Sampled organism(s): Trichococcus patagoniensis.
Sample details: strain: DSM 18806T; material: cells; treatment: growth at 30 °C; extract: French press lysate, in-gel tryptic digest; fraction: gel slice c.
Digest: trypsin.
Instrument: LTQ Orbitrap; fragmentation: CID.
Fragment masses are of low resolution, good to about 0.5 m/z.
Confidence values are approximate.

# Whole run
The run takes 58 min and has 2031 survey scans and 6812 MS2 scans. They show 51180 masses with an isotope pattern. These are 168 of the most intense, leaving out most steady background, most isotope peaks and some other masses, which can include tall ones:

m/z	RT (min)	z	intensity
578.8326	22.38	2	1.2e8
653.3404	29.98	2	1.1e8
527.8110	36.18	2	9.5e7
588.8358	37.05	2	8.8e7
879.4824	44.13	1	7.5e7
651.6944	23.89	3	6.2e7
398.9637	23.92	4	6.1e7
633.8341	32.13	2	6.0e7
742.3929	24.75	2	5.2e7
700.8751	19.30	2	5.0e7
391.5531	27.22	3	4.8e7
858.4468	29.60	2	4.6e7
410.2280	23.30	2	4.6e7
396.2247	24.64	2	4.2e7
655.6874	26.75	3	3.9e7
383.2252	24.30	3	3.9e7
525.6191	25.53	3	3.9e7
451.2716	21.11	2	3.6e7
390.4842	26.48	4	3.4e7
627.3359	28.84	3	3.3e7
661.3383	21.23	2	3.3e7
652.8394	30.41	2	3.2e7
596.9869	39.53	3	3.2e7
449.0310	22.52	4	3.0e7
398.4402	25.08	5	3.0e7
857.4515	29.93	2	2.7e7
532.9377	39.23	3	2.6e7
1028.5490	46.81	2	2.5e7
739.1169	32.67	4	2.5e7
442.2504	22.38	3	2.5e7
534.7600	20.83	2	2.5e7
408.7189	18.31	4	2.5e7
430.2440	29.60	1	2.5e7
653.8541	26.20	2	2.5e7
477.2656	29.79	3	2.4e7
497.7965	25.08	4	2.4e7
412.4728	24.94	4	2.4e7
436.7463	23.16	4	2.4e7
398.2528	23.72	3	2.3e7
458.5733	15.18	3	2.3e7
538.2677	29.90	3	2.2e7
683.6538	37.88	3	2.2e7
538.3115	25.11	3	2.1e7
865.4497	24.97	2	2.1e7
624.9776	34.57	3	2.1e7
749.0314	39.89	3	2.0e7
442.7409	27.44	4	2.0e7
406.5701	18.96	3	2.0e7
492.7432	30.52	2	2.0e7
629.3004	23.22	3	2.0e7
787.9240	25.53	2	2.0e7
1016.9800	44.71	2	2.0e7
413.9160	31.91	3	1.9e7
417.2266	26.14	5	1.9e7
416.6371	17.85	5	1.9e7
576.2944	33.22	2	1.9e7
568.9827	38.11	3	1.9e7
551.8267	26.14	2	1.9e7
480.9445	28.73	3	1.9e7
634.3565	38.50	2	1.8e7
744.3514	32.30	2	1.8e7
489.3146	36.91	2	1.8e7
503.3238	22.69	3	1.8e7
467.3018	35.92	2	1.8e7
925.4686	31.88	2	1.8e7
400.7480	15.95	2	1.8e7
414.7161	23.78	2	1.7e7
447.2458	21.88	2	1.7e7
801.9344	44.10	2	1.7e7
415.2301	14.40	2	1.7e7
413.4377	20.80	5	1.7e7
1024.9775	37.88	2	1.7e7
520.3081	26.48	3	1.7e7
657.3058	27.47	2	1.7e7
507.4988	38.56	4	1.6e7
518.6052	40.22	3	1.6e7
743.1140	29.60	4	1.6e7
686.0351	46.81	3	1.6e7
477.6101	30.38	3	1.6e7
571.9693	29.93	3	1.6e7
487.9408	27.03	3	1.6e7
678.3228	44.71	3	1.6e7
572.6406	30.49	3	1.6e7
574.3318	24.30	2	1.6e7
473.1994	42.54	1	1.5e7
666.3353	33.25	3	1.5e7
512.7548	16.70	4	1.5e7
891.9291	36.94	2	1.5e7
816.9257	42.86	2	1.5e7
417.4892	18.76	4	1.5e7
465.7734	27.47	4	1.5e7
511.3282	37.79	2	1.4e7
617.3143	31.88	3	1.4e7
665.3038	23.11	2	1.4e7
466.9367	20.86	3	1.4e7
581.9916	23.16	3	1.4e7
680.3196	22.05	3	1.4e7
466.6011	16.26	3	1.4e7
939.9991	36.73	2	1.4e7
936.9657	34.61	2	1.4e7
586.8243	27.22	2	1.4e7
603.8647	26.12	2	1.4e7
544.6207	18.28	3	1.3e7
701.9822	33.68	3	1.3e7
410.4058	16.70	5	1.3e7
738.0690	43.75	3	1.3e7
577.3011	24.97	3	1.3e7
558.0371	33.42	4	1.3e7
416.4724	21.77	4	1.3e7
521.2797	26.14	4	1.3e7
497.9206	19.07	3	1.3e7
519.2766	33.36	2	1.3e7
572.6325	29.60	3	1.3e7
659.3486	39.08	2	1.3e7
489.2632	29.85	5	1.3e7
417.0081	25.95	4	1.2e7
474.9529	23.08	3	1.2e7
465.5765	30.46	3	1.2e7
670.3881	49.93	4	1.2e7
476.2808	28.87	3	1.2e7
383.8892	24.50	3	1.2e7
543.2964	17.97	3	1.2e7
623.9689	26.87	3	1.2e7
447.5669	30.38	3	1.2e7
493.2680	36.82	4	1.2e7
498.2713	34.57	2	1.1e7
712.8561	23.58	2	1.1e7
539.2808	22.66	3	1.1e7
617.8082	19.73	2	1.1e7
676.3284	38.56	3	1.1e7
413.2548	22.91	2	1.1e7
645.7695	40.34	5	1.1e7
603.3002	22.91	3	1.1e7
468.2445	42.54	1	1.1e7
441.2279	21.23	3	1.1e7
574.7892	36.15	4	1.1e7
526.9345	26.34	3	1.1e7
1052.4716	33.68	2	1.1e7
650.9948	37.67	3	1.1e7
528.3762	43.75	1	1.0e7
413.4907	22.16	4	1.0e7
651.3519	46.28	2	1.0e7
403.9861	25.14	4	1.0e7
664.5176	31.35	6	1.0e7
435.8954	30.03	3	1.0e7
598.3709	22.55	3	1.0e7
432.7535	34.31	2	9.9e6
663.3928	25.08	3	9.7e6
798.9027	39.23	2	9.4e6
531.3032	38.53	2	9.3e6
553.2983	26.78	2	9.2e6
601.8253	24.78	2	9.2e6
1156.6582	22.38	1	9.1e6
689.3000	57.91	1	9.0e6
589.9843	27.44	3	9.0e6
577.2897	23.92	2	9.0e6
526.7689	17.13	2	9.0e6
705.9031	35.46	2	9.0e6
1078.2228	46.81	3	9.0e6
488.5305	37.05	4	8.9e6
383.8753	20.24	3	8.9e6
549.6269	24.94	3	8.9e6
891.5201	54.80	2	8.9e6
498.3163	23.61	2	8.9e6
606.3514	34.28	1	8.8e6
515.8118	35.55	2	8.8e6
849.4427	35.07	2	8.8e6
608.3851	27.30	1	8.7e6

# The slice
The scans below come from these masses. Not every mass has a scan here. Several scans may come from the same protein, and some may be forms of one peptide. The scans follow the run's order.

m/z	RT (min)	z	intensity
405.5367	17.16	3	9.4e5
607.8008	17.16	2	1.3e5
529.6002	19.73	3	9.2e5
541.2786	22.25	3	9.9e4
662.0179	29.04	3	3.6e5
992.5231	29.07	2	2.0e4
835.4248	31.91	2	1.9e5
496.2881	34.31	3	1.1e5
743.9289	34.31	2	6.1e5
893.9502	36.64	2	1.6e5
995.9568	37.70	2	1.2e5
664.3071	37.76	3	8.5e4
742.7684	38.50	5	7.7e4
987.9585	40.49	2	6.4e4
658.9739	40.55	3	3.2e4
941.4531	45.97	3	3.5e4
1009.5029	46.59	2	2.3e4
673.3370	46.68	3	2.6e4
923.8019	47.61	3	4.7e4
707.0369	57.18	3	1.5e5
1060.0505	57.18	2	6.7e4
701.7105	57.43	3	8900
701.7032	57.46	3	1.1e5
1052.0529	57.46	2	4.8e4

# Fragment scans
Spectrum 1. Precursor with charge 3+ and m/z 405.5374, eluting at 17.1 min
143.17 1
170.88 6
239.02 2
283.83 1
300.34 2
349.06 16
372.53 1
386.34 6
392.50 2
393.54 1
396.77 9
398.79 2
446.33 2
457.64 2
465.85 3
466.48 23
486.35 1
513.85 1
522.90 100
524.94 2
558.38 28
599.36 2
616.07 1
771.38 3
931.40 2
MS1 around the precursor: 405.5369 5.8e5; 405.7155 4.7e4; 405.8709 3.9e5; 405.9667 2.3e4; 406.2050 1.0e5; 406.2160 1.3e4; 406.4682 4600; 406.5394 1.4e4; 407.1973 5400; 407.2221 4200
Top hit: VAIC[+57.0215]GDLSHSR
Confidence in the match: 99%
Source protein: Aspartate carbamoyltransferase (pyrB, A0A2T5IL26)
Labelled peaks:
143.17 1 ?
170.88 6 b2
239.02 2 y6+++
283.83 1 ?
300.34 2 y5++
349.06 16 ?
372.53 1 ?
386.34 6 y7++
392.50 2 ?
393.54 1 ?
396.77 9 ?
398.79 2 ?
446.33 2 ?
457.64 2 ?
465.85 3 ?
466.48 23 y8++
486.35 1 ?
513.85 1 ?
522.90 100 y9++
524.94 2 ?
558.38 28 y10++
599.36 2 ?
616.07 1 ?
771.38 3 y7
931.40 2 y8

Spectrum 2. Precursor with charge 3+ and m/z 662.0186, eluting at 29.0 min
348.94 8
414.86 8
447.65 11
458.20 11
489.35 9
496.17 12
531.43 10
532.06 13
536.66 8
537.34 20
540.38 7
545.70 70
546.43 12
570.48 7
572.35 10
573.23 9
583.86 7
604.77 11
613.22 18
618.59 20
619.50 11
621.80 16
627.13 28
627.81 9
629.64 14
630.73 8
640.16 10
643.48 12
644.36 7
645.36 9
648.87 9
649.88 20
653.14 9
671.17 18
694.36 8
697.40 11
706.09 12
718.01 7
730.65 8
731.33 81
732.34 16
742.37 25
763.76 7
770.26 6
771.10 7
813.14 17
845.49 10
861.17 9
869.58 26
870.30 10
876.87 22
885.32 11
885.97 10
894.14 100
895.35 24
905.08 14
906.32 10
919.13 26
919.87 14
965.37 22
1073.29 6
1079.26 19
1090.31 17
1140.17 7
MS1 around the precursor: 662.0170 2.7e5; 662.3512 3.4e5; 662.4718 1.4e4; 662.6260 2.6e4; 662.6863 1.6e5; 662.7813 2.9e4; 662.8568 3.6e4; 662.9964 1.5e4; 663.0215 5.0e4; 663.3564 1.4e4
Top hit: VSKENIAYNAYASDVIVK
Confidence in the match: 99%
Source protein: Ribosomal protein L11 methyltransferase (prmA, A0A2T5IKE9)
Labelled peaks:
348.94 8 ?
414.86 8 ?
447.65 11 y8++
458.20 11 y4
489.35 9 ?
496.17 12 ?
531.43 10 ?
532.06 13 ?
536.66 8 ?
537.34 20 ?
540.38 7 y10++
545.70 70 b10++
546.43 12 ?
570.48 7 ?
572.35 10 ?
573.23 9 ?
583.86 7 ?
604.77 11 ?
613.22 18 ?
618.59 20 ?
619.50 11 ?
621.80 16 y11++
627.13 28 b11++
627.81 9 ?
629.64 14 ?
630.73 8 ?
640.16 10 ?
643.48 12 ?
644.36 7 ?
645.36 9 ?
648.87 9 ?
649.88 20 ?
653.14 9 b6-H2O
671.17 18 b6
694.36 8 ?
697.40 11 ?
706.09 12 b13++
718.01 7 ?
730.65 8 ?
731.33 81 y7
732.34 16 y7 isotope
742.37 25 b7
763.76 7 b14++
770.26 6 ?
771.10 7 y14++
813.14 17 b15++
845.49 10 ?
861.17 9 ?
869.58 26 ?
870.30 10 ?
876.87 22 ?
885.32 11 ?
885.97 10 ?
894.14 100 y8
895.35 24 ?
905.08 14 b8
906.32 10 ?
919.13 26 ?
919.87 14 ?
965.37 22 y9
1073.29 6 b10-NH3
1079.26 19 y10
1090.31 17 b10
1140.17 7 ?

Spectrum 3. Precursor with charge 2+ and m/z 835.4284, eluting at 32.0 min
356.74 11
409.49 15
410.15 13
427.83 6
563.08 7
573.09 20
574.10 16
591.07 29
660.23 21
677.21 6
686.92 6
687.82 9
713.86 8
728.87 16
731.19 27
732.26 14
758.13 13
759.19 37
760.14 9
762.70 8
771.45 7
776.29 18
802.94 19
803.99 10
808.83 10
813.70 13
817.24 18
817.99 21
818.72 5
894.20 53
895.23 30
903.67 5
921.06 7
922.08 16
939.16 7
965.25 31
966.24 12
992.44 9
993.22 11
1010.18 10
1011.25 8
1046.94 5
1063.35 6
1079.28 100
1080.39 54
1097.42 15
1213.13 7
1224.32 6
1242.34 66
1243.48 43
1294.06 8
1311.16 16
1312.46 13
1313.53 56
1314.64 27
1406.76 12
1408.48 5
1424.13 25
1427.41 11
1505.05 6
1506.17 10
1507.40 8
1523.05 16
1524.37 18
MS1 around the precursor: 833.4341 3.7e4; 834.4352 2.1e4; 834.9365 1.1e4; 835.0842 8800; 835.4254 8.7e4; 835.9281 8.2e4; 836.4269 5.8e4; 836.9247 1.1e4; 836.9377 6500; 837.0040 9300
Against scan 2, the neutral mass is about 314.19 Da lighter. The peaks in common include that scan's y7, y8, y9 and y10. Shifted by that mass: scan 2's b6 to 356.74 (b3 here), b7 to 427.83 (b4 here), b8 to 591.07 (b5 here), b10 to 776.29 (b7 here).
Top hit: ENIAYNAYASDVIVK
Confidence in the match: 99%
Source protein: Ribosomal protein L11 methyltransferase (prmA, A0A2T5IKE9)
Labelled peaks:
356.74 11 b3
409.49 15 ?
410.15 13 b4-H2O
427.83 6 b4
563.08 7 a5
573.09 20 y5 or b5-H2O
574.10 16 ?
591.07 29 b5
660.23 21 y6
677.21 6 a6
686.92 6 b6-H2O
687.82 9 ?
713.86 8 y13++
728.87 16 ?
731.19 27 y7
732.26 14 y7 isotope
758.13 13 b7-H2O
759.19 37 ?
760.14 9 ?
762.70 8 ?
771.45 7 ?
776.29 18 b7
802.94 19 ?
803.99 10 ?
808.83 10 ?
813.70 13 ?
817.24 18 ?
817.99 21 ?
818.72 5 ?
894.20 53 y8
895.23 30 y8 isotope
903.67 5 ?
921.06 7 b8-H2O
922.08 16 b8-NH3
939.16 7 b8
965.25 31 y9
966.24 12 y9 isotope
992.44 9 ?
993.22 11 b9-NH3
1010.18 10 b9
1011.25 8 b9 isotope
1046.94 5 ?
1063.35 6 ?
1079.28 100 y10
1080.39 54 y10 isotope
1097.42 15 b10
1213.13 7 ?
1224.32 6 y11-H2O
1242.34 66 y11
1243.48 43 y11 isotope
1294.06 8 ?
1311.16 16 b12
1312.46 13 ?
1313.53 56 y12
1314.64 27 y12 isotope
1406.76 12 ?
1408.48 5 y13-H2O
1424.13 25 ?
1427.41 11 ?
1505.05 6 ?
1506.17 10 ?
1507.40 8 ?
1523.05 16 ?
1524.37 18 ?

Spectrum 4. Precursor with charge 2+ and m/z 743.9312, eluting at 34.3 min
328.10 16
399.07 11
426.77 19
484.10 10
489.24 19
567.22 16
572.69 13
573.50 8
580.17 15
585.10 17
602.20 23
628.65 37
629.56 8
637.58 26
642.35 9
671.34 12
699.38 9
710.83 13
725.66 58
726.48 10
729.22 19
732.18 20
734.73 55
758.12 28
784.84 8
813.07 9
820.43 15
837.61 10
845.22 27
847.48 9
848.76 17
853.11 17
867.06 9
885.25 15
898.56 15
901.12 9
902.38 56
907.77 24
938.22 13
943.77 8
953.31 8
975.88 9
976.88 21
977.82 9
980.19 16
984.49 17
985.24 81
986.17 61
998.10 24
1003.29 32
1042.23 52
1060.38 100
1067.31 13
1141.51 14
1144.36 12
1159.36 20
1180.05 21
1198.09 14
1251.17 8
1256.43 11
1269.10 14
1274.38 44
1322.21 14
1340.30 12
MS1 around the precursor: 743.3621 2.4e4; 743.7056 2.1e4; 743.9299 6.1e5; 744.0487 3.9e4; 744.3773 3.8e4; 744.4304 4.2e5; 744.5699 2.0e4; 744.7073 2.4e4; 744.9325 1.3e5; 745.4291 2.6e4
Top hit: VIDVGTGSGVLSIAAK
Confidence in the match: 99%
Source protein: Ribosomal protein L11 methyltransferase (prmA, A0A2T5IKE9)
Labelled peaks:
328.10 16 b3
399.07 11 a4
426.77 19 b4
484.10 10 b5
489.24 19 y5
567.22 16 ?
572.69 13 ?
573.50 8 ?
580.17 15 y13++
585.10 17 b6
602.20 23 y6
628.65 37 ?
629.56 8 ?
637.58 26 y14++
642.35 9 ?
671.34 12 ?
699.38 9 ?
710.83 13 ?
725.66 58 ?
726.48 10 ?
729.22 19 b8
732.18 20 ?
734.73 55 precursor-H2O++
758.12 28 y8
784.84 8 ?
813.07 9 ?
820.43 15 ?
837.61 10 ?
845.22 27 y9
847.48 9 ?
848.76 17 ?
853.11 17 ?
867.06 9 b10-H2O
885.25 15 b10
898.56 15 ?
901.12 9 ?
902.38 56 y10
907.77 24 ?
938.22 13 ?
943.77 8 ?
953.31 8 ?
975.88 9 ?
976.88 21 ?
977.82 9 ?
980.19 16 b11-H2O
984.49 17 ?
985.24 81 ?
986.17 61 ?
998.10 24 b11
1003.29 32 y11
1042.23 52 ?
1060.38 100 y12
1067.31 13 b12-H2O
1141.51 14 ?
1144.36 12 ?
1159.36 20 y13
1180.05 21 ?
1198.09 14 ?
1251.17 8 ?
1256.43 11 y14-H2O
1269.10 14 ?
1274.38 44 y14
1322.21 14 ?
1340.30 12 b15

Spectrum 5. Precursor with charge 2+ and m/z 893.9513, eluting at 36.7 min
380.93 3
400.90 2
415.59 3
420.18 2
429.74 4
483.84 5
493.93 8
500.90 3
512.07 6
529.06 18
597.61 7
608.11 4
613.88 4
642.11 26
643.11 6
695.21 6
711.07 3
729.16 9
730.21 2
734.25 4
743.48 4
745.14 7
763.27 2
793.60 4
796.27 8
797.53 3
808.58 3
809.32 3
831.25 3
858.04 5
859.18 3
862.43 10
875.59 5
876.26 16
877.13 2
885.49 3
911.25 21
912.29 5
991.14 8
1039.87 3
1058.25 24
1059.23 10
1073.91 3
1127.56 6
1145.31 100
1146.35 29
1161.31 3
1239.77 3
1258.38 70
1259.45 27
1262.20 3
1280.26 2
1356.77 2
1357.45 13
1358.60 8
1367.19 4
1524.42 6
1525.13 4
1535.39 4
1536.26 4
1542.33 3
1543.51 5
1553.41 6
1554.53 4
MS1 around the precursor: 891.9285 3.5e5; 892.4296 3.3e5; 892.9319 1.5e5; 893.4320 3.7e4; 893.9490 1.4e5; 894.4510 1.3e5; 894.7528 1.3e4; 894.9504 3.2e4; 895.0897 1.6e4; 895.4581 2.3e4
Top hit: LGMQVISFDTSTSSVSK
Confidence in the match: 99%
Source protein: Aspartate carbamoyltransferase (pyrB, A0A2T5IL26)
Labelled peaks:
380.93 3 ?
400.90 2 ?
415.59 3 ?
420.18 2 y4
429.74 4 ?
483.84 5 ?
493.93 8 ?
500.90 3 ?
512.07 6 b5-NH3
529.06 18 b5
597.61 7 ?
608.11 4 y6
613.88 4 ?
642.11 26 b6
643.11 6 b6 isotope
695.21 6 y7
711.07 3 ?
729.16 9 b7
730.21 2 b7 isotope
734.25 4 ?
743.48 4 ?
745.14 7 ?
763.27 2 ?
793.60 4 ?
796.27 8 y8
797.53 3 ?
808.58 3 ?
809.32 3 ?
831.25 3 ?
858.04 5 ?
859.18 3 ?
862.43 10 ?
875.59 5 ?
876.26 16 b8
877.13 2 b8 isotope
885.49 3 ?
911.25 21 y9
912.29 5 y9 isotope
991.14 8 b9
1039.87 3 ?
1058.25 24 y10
1059.23 10 y10 isotope
1073.91 3 ?
1127.56 6 ?
1145.31 100 y11
1146.35 29 y11 isotope
1161.31 3 b11-H2O
1239.77 3 ?
1258.38 70 y12
1259.45 27 y12 isotope
1262.20 3 ?
1280.26 2 b12
1356.77 2 ?
1357.45 13 y13
1358.60 8 y13 isotope
1367.19 4 ?
1524.42 6 ?
1525.13 4 ?
1535.39 4 ?
1536.26 4 ?
1542.33 3 ?
1543.51 5 ?
1553.41 6 b15
1554.53 4 b15 isotope

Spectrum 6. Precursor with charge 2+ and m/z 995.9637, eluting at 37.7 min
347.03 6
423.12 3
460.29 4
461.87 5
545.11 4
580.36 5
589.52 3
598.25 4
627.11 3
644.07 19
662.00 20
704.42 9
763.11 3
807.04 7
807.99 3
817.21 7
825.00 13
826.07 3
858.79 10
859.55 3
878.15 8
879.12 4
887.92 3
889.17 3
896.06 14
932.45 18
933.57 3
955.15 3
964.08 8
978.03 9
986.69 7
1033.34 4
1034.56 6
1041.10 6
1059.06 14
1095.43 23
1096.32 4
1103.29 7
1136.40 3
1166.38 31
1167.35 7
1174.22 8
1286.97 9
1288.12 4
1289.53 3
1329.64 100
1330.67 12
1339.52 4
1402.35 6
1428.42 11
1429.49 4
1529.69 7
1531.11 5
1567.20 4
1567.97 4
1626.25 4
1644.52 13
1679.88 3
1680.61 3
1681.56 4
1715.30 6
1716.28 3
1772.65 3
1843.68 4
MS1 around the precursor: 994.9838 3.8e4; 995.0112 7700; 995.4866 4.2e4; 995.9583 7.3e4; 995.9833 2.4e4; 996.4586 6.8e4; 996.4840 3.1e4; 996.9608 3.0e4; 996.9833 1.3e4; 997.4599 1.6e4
Top hit: AM[+15.9949]GADTVYAYDIDEIATR
Confidence in the match: 99%
Source protein: Ribosomal protein L11 methyltransferase (prmA, A0A2T5IKE9)
Labelled peaks:
347.03 6 ?
423.12 3 ?
460.29 4 y4
461.87 5 b5
545.11 4 b6-H2O
580.36 5 ?
589.52 3 ?
598.25 4 ?
627.11 3 ?
644.07 19 b7-H2O
662.00 20 b7
704.42 9 y6
763.11 3 ?
807.04 7 b8-H2O
807.99 3 b8-H2O isotope
817.21 7 y7
825.00 13 b8
826.07 3 b8 isotope
858.79 10 y15++
859.55 3 ?
878.15 8 b9-H2O
879.12 4 b9-H2O isotope
887.92 3 ?
889.17 3 ?
896.06 14 b9
932.45 18 y8
933.57 3 y8 isotope
955.15 3 ?
964.08 8 ?
978.03 9 ?
986.69 7 precursor-H2O++
1033.34 4 ?
1034.56 6 ?
1041.10 6 b10-H2O
1059.06 14 b10
1095.43 23 y9
1096.32 4 y9 isotope
1103.29 7 ?
1136.40 3 ?
1166.38 31 y10
1167.35 7 y10 isotope
1174.22 8 b11
1286.97 9 ?
1288.12 4 ?
1289.53 3 ?
1329.64 100 y11
1330.67 12 y11 isotope
1339.52 4 ?
1402.35 6 b13
1428.42 11 y12
1429.49 4 y12 isotope
1529.69 7 y13
1531.11 5 ?
1567.20 4 ?
1567.97 4 ?
1626.25 4 ?
1644.52 13 y14 or b15
1679.88 3 ?
1680.61 3 ?
1681.56 4 ?
1715.30 6 ?
1716.28 3 ?
1772.65 3 y16
1843.68 4 ?

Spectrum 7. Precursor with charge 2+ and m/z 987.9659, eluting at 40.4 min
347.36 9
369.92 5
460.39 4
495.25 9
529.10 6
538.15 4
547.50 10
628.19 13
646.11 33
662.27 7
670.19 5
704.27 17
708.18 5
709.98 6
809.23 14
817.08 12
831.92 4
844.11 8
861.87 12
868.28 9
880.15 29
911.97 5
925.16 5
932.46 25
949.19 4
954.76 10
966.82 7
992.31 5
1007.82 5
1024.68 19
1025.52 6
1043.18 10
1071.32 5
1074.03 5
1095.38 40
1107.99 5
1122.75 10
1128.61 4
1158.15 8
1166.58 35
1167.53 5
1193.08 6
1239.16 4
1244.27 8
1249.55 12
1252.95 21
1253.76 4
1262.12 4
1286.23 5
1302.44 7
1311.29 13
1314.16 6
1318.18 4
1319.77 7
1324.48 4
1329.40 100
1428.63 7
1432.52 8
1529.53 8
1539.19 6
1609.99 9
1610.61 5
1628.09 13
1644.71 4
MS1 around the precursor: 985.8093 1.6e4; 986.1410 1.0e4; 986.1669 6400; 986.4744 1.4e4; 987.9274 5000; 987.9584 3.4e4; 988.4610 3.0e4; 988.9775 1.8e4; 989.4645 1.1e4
Relative to scan 6, the neutral mass is about 16.00 Da lighter. Shared peaks include that scan's y6, y7, y8, y9, y10, y11, y12 and y13. Moved by the same mass: that scan's b7 to 646.11, b8 to 809.23, b9 to 880.15, b10 to 1043.18, b11 to 1158.15.
Top hit: AMGADTVYAYDIDEIATR
Confidence in the match: 99%
Source protein: Ribosomal protein L11 methyltransferase (prmA, A0A2T5IKE9)
Labelled peaks:
347.36 9 y3
369.92 5 ?
460.39 4 y4
495.25 9 ?
529.10 6 b6-H2O
538.15 4 ?
547.50 10 ?
628.19 13 b7-H2O
646.11 33 b7
662.27 7 ?
670.19 5 ?
704.27 17 y6
708.18 5 ?
709.98 6 ?
809.23 14 b8
817.08 12 y7
831.92 4 ?
844.11 8 ?
861.87 12 ?
868.28 9 ?
880.15 29 b9
911.97 5 ?
925.16 5 ?
932.46 25 y8
949.19 4 ?
954.76 10 ?
966.82 7 ?
992.31 5 ?
1007.82 5 ?
1024.68 19 ?
1025.52 6 ?
1043.18 10 b10
1071.32 5 ?
1074.03 5 ?
1095.38 40 y9
1107.99 5 ?
1122.75 10 ?
1128.61 4 ?
1158.15 8 b11
1166.58 35 y10
1167.53 5 y10 isotope
1193.08 6 ?
1239.16 4 ?
1244.27 8 ?
1249.55 12 ?
1252.95 21 ?
1253.76 4 ?
1262.12 4 ?
1286.23 5 ?
1302.44 7 ?
1311.29 13 ?
1314.16 6 ?
1318.18 4 ?
1319.77 7 ?
1324.48 4 ?
1329.40 100 y11
1428.63 7 y12
1432.52 8 ?
1529.53 8 y13
1539.19 6 ?
1609.99 9 ?
1610.61 5 b15-H2O
1628.09 13 ?
1644.71 4 y14

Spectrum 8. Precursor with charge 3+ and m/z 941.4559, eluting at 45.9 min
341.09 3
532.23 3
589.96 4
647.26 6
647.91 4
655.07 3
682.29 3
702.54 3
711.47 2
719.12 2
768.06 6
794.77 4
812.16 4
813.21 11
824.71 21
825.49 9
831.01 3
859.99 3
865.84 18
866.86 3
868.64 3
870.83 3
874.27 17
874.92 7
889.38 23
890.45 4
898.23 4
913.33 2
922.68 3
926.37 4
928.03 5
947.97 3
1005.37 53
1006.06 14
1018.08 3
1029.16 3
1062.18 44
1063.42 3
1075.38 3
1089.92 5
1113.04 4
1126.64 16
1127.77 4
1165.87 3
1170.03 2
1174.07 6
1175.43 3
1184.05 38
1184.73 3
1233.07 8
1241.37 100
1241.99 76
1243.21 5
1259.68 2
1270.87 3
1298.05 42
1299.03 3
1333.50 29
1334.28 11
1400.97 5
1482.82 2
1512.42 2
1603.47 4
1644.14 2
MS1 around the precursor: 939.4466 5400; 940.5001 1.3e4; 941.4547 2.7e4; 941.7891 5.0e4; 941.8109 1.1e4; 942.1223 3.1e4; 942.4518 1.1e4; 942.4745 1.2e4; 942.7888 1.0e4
Top hit: GVAIDDELDFVNLQDDGFGQIKEER
Confidence in the match: 99%
Source protein: Ribosomal protein L11 methyltransferase (prmA, A0A2T5IKE9)
Labelled peaks:
341.09 3 ?
532.23 3 ?
589.96 4 ?
647.26 6 ?
647.91 4 ?
655.07 3 ?
682.29 3 ?
702.54 3 ?
711.47 2 ?
719.12 2 ?
768.06 6 ?
794.77 4 ?
812.16 4 ?
813.21 11 b8
824.71 21 y14++
825.49 9 ?
831.01 3 ?
859.99 3 ?
865.84 18 y22+++ or y15-NH3++
866.86 3 ?
868.64 3 ?
870.83 3 ?
874.27 17 y15++
874.92 7 ?
889.38 23 y23+++
890.45 4 ?
898.23 4 ?
913.33 2 ?
922.68 3 ?
926.37 4 ?
928.03 5 b9
947.97 3 ?
1005.37 53 y17++
1006.06 14 y8
1018.08 3 ?
1029.16 3 ?
1062.18 44 y18++
1063.42 3 ?
1075.38 3 ?
1089.92 5 ?
1113.04 4 ?
1126.64 16 y19++
1127.77 4 ?
1165.87 3 ?
1170.03 2 ?
1174.07 6 b11
1175.43 3 ?
1184.05 38 y20++
1184.73 3 ?
1233.07 8 ?
1241.37 100 y21++
1241.99 76 ?
1243.21 5 ?
1259.68 2 b23++
1270.87 3 ?
1298.05 42 y22++
1299.03 3 ?
1333.50 29 y23++
1334.28 11 ?
1400.97 5 ?
1482.82 2 ?
1512.42 2 b14-NH3
1603.47 4 ?
1644.14 2 ?

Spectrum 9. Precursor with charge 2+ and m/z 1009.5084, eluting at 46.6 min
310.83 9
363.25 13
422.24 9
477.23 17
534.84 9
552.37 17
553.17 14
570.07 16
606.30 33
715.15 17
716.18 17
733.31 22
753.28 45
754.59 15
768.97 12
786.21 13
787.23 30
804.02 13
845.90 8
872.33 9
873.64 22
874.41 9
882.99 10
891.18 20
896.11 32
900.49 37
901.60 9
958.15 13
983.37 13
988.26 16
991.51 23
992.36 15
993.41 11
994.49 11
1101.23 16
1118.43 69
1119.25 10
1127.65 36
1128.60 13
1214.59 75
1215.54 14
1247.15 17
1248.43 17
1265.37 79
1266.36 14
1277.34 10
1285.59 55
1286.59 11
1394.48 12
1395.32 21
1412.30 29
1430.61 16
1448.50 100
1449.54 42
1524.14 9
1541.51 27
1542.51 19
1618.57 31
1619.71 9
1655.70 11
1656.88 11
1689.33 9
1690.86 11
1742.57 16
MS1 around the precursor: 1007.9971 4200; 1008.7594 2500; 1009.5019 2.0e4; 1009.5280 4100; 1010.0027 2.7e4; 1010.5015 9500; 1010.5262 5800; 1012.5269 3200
Top hit: NLTAGIYASNLFFENSTR
Confidence in the match: 99%
Source protein: Aspartate carbamoyltransferase (pyrB, A0A2T5IL26)
Labelled peaks:
310.83 9 ?
363.25 13 y3
422.24 9 ?
477.23 17 y4
534.84 9 ?
552.37 17 b6-H2O
553.17 14 ?
570.07 16 b6
606.30 33 y5
715.15 17 b7-H2O
716.18 17 b7-NH3
733.31 22 b7
753.28 45 y6
754.59 15 ?
768.97 12 ?
786.21 13 b8-H2O
787.23 30 b8-NH3
804.02 13 ?
845.90 8 ?
872.33 9 ?
873.64 22 ?
874.41 9 ?
882.99 10 ?
891.18 20 b9
896.11 32 y16++
900.49 37 y7
901.60 9 y7 isotope
958.15 13 ?
983.37 13 ?
988.26 16 b10-NH3
991.51 23 ?
992.36 15 ?
993.41 11 ?
994.49 11 ?
1101.23 16 ?
1118.43 69 b11
1119.25 10 b11 isotope
1127.65 36 y9
1128.60 13 y9 isotope
1214.59 75 y10
1215.54 14 y10 isotope
1247.15 17 ?
1248.43 17 b12-NH3
1265.37 79 b12
1266.36 14 b12 isotope
1277.34 10 ?
1285.59 55 y11
1286.59 11 y11 isotope
1394.48 12 b13-H2O
1395.32 21 ?
1412.30 29 ?
1430.61 16 y12-H2O
1448.50 100 y12
1449.54 42 y12 isotope
1524.14 9 ?
1541.51 27 b14
1542.51 19 b14 isotope
1618.57 31 y14
1619.71 9 y14 isotope
1655.70 11 b15
1656.88 11 b15 isotope
1689.33 9 ?
1690.86 11 ?
1742.57 16 b16

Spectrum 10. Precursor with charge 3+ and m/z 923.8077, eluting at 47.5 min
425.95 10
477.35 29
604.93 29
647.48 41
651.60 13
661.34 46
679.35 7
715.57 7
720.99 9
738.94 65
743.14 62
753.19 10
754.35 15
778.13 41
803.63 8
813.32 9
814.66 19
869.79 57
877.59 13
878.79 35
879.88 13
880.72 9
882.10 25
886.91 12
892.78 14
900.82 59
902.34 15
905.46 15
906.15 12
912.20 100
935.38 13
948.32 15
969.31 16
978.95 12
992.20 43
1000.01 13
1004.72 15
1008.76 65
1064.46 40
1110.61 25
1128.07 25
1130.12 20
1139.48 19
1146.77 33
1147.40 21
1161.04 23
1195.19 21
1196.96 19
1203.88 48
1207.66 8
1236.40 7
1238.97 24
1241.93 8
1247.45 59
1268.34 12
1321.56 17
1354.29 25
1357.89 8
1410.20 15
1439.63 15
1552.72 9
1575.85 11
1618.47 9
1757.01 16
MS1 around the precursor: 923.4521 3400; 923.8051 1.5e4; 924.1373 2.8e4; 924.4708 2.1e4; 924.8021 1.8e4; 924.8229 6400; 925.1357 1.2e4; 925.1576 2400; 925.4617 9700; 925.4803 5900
Compared with scan 9, this peptide measures about 751.40 Da heavier. Recurring here: that scan's y4 and y6. Moved by the same mass: that scan's b6 to 1321.56 (b13 here).
Top hit: NGVLPDRNLTAGIYASNLFFENSTR
Confidence in the match: 90%
Source protein: Aspartate carbamoyltransferase (pyrB, A0A2T5IL26)
Labelled peaks:
425.95 10 ?
477.35 29 y4
604.93 29 b12++
647.48 41 ?
651.60 13 ?
661.34 46 b13++
679.35 7 ?
715.57 7 ?
720.99 9 ?
738.94 65 ?
743.14 62 b14++
753.19 10 y6
754.35 15 ?
778.13 41 b15++
803.63 8 ?
813.32 9 ?
814.66 19 ?
869.79 57 ?
877.59 13 ?
878.79 35 b17++
879.88 13 ?
880.72 9 ?
882.10 25 ?
886.91 12 y16-H2O++
892.78 14 ?
900.82 59 ?
902.34 15 ?
905.46 15 ?
906.15 12 ?
912.20 100 ?
935.38 13 b18++
948.32 15 ?
969.31 16 ?
978.95 12 ?
992.20 43 ?
1000.01 13 b19-H2O++
1004.72 15 ?
1008.76 65 ?
1064.46 40 ?
1110.61 25 y9-NH3
1128.07 25 ?
1130.12 20 ?
1139.48 19 ?
1146.77 33 b21++
1147.40 21 ?
1161.04 23 ?
1195.19 21 b22-H2O++
1196.96 19 ?
1203.88 48 b22++
1207.66 8 ?
1236.40 7 ?
1238.97 24 ?
1241.93 8 ?
1247.45 59 b23++
1268.34 12 ?
1321.56 17 b13
1354.29 25 ?
1357.89 8 ?
1410.20 15 ?
1439.63 15 ?
1552.72 9 ?
1575.85 11 ?
1618.47 9 ?
1757.01 16 b17

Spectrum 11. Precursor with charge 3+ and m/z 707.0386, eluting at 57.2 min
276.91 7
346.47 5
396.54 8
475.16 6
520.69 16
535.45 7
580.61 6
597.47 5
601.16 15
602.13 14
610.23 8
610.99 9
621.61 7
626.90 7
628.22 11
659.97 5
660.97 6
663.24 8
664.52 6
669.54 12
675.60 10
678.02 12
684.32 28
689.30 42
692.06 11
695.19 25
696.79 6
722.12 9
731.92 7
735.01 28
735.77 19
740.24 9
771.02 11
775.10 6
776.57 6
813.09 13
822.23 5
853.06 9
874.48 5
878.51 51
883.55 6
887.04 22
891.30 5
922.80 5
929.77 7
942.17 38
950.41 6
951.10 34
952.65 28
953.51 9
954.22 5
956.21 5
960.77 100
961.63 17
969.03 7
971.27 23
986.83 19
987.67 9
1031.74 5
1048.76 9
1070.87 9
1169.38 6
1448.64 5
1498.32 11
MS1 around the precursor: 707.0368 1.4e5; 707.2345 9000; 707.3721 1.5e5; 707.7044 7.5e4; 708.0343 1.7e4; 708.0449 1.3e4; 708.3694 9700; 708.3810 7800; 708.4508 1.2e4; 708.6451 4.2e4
Top hit: VVTATEAVEAVSNILM[+15.9949]EAGAK
Confidence in the match: 99%
Source protein: Ribosomal protein L11 methyltransferase (prmA, A0A2T5IKE9)
Labelled peaks:
276.91 7 ?
346.47 5 ?
396.54 8 ?
475.16 6 y5
520.69 16 ?
535.45 7 ?
580.61 6 ?
597.47 5 ?
601.16 15 b6
602.13 14 ?
610.23 8 y12++
610.99 9 ?
621.61 7 ?
626.90 7 ?
628.22 11 ?
659.97 5 ?
660.97 6 ?
663.24 8 ?
664.52 6 ?
669.54 12 ?
675.60 10 ?
678.02 12 ?
684.32 28 ?
689.30 42 ?
692.06 11 ?
695.19 25 ?
696.79 6 ?
722.12 9 ?
731.92 7 ?
735.01 28 y7
735.77 19 ?
740.24 9 b15-H2O++
771.02 11 b8
775.10 6 ?
776.57 6 ?
813.09 13 ?
822.23 5 ?
853.06 9 ?
874.48 5 ?
878.51 51 b17-H2O++
883.55 6 ?
887.04 22 ?
891.30 5 ?
922.80 5 b18++
929.77 7 ?
942.17 38 b19-H2O++
950.41 6 ?
951.10 34 b19++
952.65 28 ?
953.51 9 ?
954.22 5 ?
956.21 5 ?
960.77 100 y19++
961.63 17 ?
969.03 7 ?
971.27 23 b10
986.83 19 b20++
987.67 9 ?
1031.74 5 ?
1048.76 9 ?
1070.87 9 ?
1169.38 6 ?
1448.64 5 ?
1498.32 11 ?

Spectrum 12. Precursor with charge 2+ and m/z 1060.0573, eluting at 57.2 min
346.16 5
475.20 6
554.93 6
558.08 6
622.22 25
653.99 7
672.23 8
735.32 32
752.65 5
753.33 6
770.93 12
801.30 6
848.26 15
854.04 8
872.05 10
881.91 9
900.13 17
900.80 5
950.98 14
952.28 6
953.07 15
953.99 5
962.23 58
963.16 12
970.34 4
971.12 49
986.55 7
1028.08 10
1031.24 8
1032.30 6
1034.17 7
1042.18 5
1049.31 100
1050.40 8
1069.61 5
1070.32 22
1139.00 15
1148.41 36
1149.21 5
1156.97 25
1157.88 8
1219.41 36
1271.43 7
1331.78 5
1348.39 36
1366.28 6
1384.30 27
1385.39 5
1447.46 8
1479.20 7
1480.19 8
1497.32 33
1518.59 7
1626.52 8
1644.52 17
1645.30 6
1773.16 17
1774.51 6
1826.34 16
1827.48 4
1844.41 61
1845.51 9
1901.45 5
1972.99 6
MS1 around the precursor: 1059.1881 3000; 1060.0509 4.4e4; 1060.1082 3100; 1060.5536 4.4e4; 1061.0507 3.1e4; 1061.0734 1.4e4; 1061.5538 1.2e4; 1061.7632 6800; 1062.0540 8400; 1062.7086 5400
Same neutral mass as scan 11, at another charge and at about the same time. Recurring here: scan 11's b8, b10, y5 and y7.
Top hit: VVTATEAVEAVSNILM[+15.9949]EAGAK
Confidence in the match: 99%
Source protein: Ribosomal protein L11 methyltransferase (prmA, A0A2T5IKE9)
Labelled peaks:
346.16 5 y4
475.20 6 y5
554.93 6 ?
558.08 6 ?
622.22 25 y6
653.99 7 b7-H2O
672.23 8 b7
735.32 32 y7
752.65 5 ?
753.33 6 b8-H2O
770.93 12 b8
801.30 6 ?
848.26 15 y8
854.04 8 ?
872.05 10 a9
881.91 9 ?
900.13 17 b9
900.80 5 ?
950.98 14 ?
952.28 6 ?
953.07 15 b10-H2O
953.99 5 b10-H2O isotope
962.23 58 y9
963.16 12 y9 isotope
970.34 4 ?
971.12 49 b10
986.55 7 ?
1028.08 10 ?
1031.24 8 y10-H2O
1032.30 6 ?
1034.17 7 ?
1042.18 5 ?
1049.31 100 y10
1050.40 8 y10 isotope
1069.61 5 ?
1070.32 22 b11
1139.00 15 ?
1148.41 36 y11
1149.21 5 ?
1156.97 25 ?
1157.88 8 ?
1219.41 36 y12
1271.43 7 b13
1331.78 5 ?
1348.39 36 y13
1366.28 6 b14-H2O
1384.30 27 b14
1385.39 5 b14 isotope
1447.46 8 y14
1479.20 7 ?
1480.19 8 ?
1497.32 33 b15
1518.59 7 y15
1626.52 8 b16-H2O
1644.52 17 b16
1645.30 6 ?
1773.16 17 ?
1774.51 6 ?
1826.34 16 ?
1827.48 4 ?
1844.41 61 ?
1845.51 9 ?
1901.45 5 b19
1972.99 6 ?

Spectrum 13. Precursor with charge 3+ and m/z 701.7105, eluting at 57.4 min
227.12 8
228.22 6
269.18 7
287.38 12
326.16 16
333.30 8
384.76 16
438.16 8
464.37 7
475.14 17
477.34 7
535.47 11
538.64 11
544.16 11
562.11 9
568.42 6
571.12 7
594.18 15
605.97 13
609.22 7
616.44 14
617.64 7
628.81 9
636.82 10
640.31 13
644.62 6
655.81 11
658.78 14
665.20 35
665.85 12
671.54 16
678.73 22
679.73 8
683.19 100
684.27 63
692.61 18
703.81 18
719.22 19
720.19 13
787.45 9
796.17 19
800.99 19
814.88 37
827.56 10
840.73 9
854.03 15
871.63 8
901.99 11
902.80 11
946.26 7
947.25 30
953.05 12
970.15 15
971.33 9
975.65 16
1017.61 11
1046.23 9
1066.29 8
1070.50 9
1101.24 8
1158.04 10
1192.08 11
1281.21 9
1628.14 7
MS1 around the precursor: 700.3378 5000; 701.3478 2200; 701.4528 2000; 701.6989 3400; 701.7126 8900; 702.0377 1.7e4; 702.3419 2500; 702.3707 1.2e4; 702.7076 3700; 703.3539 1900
Against scan 11, the neutral mass is about 15.98 Da lighter. Recurring here: scan 11's y5. Shifted by that mass, divided by the ion's charge: scan 11's y7 to 719.22, y19++ to 953.05.
Top hit: VVTATEAVEAVSNILMEAGAK
Confidence in the match: 90%
Source protein: Ribosomal protein L11 methyltransferase (prmA, A0A2T5IKE9)
Labelled peaks:
227.12 8 ?
228.22 6 ?
269.18 7 ?
287.38 12 ?
326.16 16 ?
333.30 8 ?
384.76 16 ?
438.16 8 ?
464.37 7 ?
475.14 17 y5
477.34 7 b10-H2O++
535.47 11 ?
538.64 11 ?
544.16 11 ?
562.11 9 ?
568.42 6 ?
571.12 7 ?
594.18 15 ?
605.97 13 y6
609.22 7 ?
616.44 14 ?
617.64 7 ?
628.81 9 ?
636.82 10 b13++
640.31 13 ?
644.62 6 ?
655.81 11 ?
658.78 14 ?
665.20 35 ?
665.85 12 ?
671.54 16 ?
678.73 22 ?
679.73 8 ?
683.19 100 ?
684.27 63 ?
692.61 18 b14++
703.81 18 ?
719.22 19 y7
720.19 13 ?
787.45 9 ?
796.17 19 ?
800.99 19 ?
814.88 37 b16++
827.56 10 ?
840.73 9 ?
854.03 15 ?
871.63 8 ?
901.99 11 ?
902.80 11 y18++
946.26 7 y9
947.25 30 ?
953.05 12 y19++
970.15 15 b20-H2O++
971.33 9 ?
975.65 16 ?
1017.61 11 ?
1046.23 9 ?
1066.29 8 ?
1070.50 9 b11
1101.24 8 ?
1158.04 10 ?
1192.08 11 ?
1281.21 9 ?
1628.14 7 ?

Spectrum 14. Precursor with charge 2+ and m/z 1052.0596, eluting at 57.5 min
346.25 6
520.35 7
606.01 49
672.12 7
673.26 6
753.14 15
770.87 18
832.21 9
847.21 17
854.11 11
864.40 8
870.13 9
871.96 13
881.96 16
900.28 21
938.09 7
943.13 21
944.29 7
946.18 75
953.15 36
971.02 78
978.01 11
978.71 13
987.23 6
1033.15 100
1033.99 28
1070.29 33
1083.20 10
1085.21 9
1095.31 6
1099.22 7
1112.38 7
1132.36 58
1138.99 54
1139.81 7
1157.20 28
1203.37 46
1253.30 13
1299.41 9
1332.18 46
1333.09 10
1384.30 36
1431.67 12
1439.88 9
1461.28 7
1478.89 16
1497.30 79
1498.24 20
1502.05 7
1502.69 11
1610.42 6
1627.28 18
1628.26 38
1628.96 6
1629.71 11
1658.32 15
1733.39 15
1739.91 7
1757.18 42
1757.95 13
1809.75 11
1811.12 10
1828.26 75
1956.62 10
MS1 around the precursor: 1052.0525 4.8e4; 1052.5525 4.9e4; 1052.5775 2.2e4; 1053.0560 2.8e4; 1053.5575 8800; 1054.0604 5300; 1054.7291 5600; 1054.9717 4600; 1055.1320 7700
The same neutral mass as scan 13, in a different charge state and at about the same time. The peaks in common include that scan's b11, y6 and y9.
Top hit: VVTATEAVEAVSNILMEAGAK
Confidence in the match: 99%
Source protein: Ribosomal protein L11 methyltransferase (prmA, A0A2T5IKE9)
Labelled peaks:
346.25 6 ?
520.35 7 ?
606.01 49 y6
672.12 7 b7
673.26 6 ?
753.14 15 b8-H2O
770.87 18 ?
832.21 9 y8
847.21 17 ?
854.11 11 ?
864.40 8 ?
870.13 9 ?
871.96 13 ?
881.96 16 ?
900.28 21 b9
938.09 7 ?
943.13 21 ?
944.29 7 ?
946.18 75 y9
953.15 36 y19++ or b10-H2O
971.02 78 b10
978.01 11 ?
978.71 13 ?
987.23 6 ?
1033.15 100 y10
1033.99 28 y10 isotope
1070.29 33 b11
1083.20 10 ?
1085.21 9 ?
1095.31 6 ?
1099.22 7 ?
1112.38 7 ?
1132.36 58 y11
1138.99 54 ?
1139.81 7 ?
1157.20 28 b12
1203.37 46 y12
1253.30 13 b13-H2O
1299.41 9 ?
1332.18 46 y13
1333.09 10 y13 isotope
1384.30 36 b14
1431.67 12 y14
1439.88 9 ?
1461.28 7 ?
1478.89 16 ?
1497.30 79 ?
1498.24 20 ?
1502.05 7 ?
1502.69 11 y15
1610.42 6 b16-H2O
1627.28 18 ?
1628.26 38 ?
1628.96 6 ?
1629.71 11 ?
1658.32 15 ?
1733.39 15 ?
1739.91 7 ?
1757.18 42 ?
1757.95 13 ?
1809.75 11 ?
1811.12 10 ?
1828.26 75 ?
1956.62 10 b20

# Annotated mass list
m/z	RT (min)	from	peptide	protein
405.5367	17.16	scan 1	VAIC[+57.0215]GDLSHSR	pyrB
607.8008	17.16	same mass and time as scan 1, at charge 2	VAIC[+57.0215]GDLSHSR	pyrB
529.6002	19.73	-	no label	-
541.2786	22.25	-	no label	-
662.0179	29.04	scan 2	VSKENIAYNAYASDVIVK	prmA
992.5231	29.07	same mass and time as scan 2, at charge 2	VSKENIAYNAYASDVIVK	prmA
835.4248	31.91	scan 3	ENIAYNAYASDVIVK	prmA
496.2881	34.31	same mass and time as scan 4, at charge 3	VIDVGTGSGVLSIAAK	prmA
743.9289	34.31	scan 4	VIDVGTGSGVLSIAAK	prmA
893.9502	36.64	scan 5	LGMQVISFDTSTSSVSK	pyrB
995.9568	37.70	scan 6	AM[+15.9949]GADTVYAYDIDEIATR	prmA
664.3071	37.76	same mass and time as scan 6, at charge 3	AM[+15.9949]GADTVYAYDIDEIATR	prmA
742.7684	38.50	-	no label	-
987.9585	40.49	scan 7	AMGADTVYAYDIDEIATR	prmA
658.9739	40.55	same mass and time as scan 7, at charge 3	AMGADTVYAYDIDEIATR	prmA
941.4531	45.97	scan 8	GVAIDDELDFVNLQDDGFGQIKEER	prmA
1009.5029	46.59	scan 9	NLTAGIYASNLFFENSTR	pyrB
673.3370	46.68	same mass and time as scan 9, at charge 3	NLTAGIYASNLFFENSTR	pyrB
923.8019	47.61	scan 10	NGVLPDRNLTAGIYASNLFFENSTR	pyrB
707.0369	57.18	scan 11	VVTATEAVEAVSNILM[+15.9949]EAGAK	prmA
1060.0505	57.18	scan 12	VVTATEAVEAVSNILM[+15.9949]EAGAK	prmA
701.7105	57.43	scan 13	VVTATEAVEAVSNILMEAGAK	prmA
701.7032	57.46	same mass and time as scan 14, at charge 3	VVTATEAVEAVSNILMEAGAK	prmA
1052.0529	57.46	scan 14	VVTATEAVEAVSNILMEAGAK	prmA

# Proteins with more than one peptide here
- Scans 1, 5, 9 and 10: 4 peptides of Aspartate carbamoyltransferase (pyrB, A0A2T5IL26). These scans cover residues 36-60, 72-88 and 163-173 of its 313 residues.
- Scans 2, 3, 4, 6, 7, 8, 11, 12, 13 and 14: 6 peptides of Ribosomal protein L11 methyltransferase (prmA, A0A2T5IKE9). These scans cover residues 8-53 and 179-230 of its 316 residues.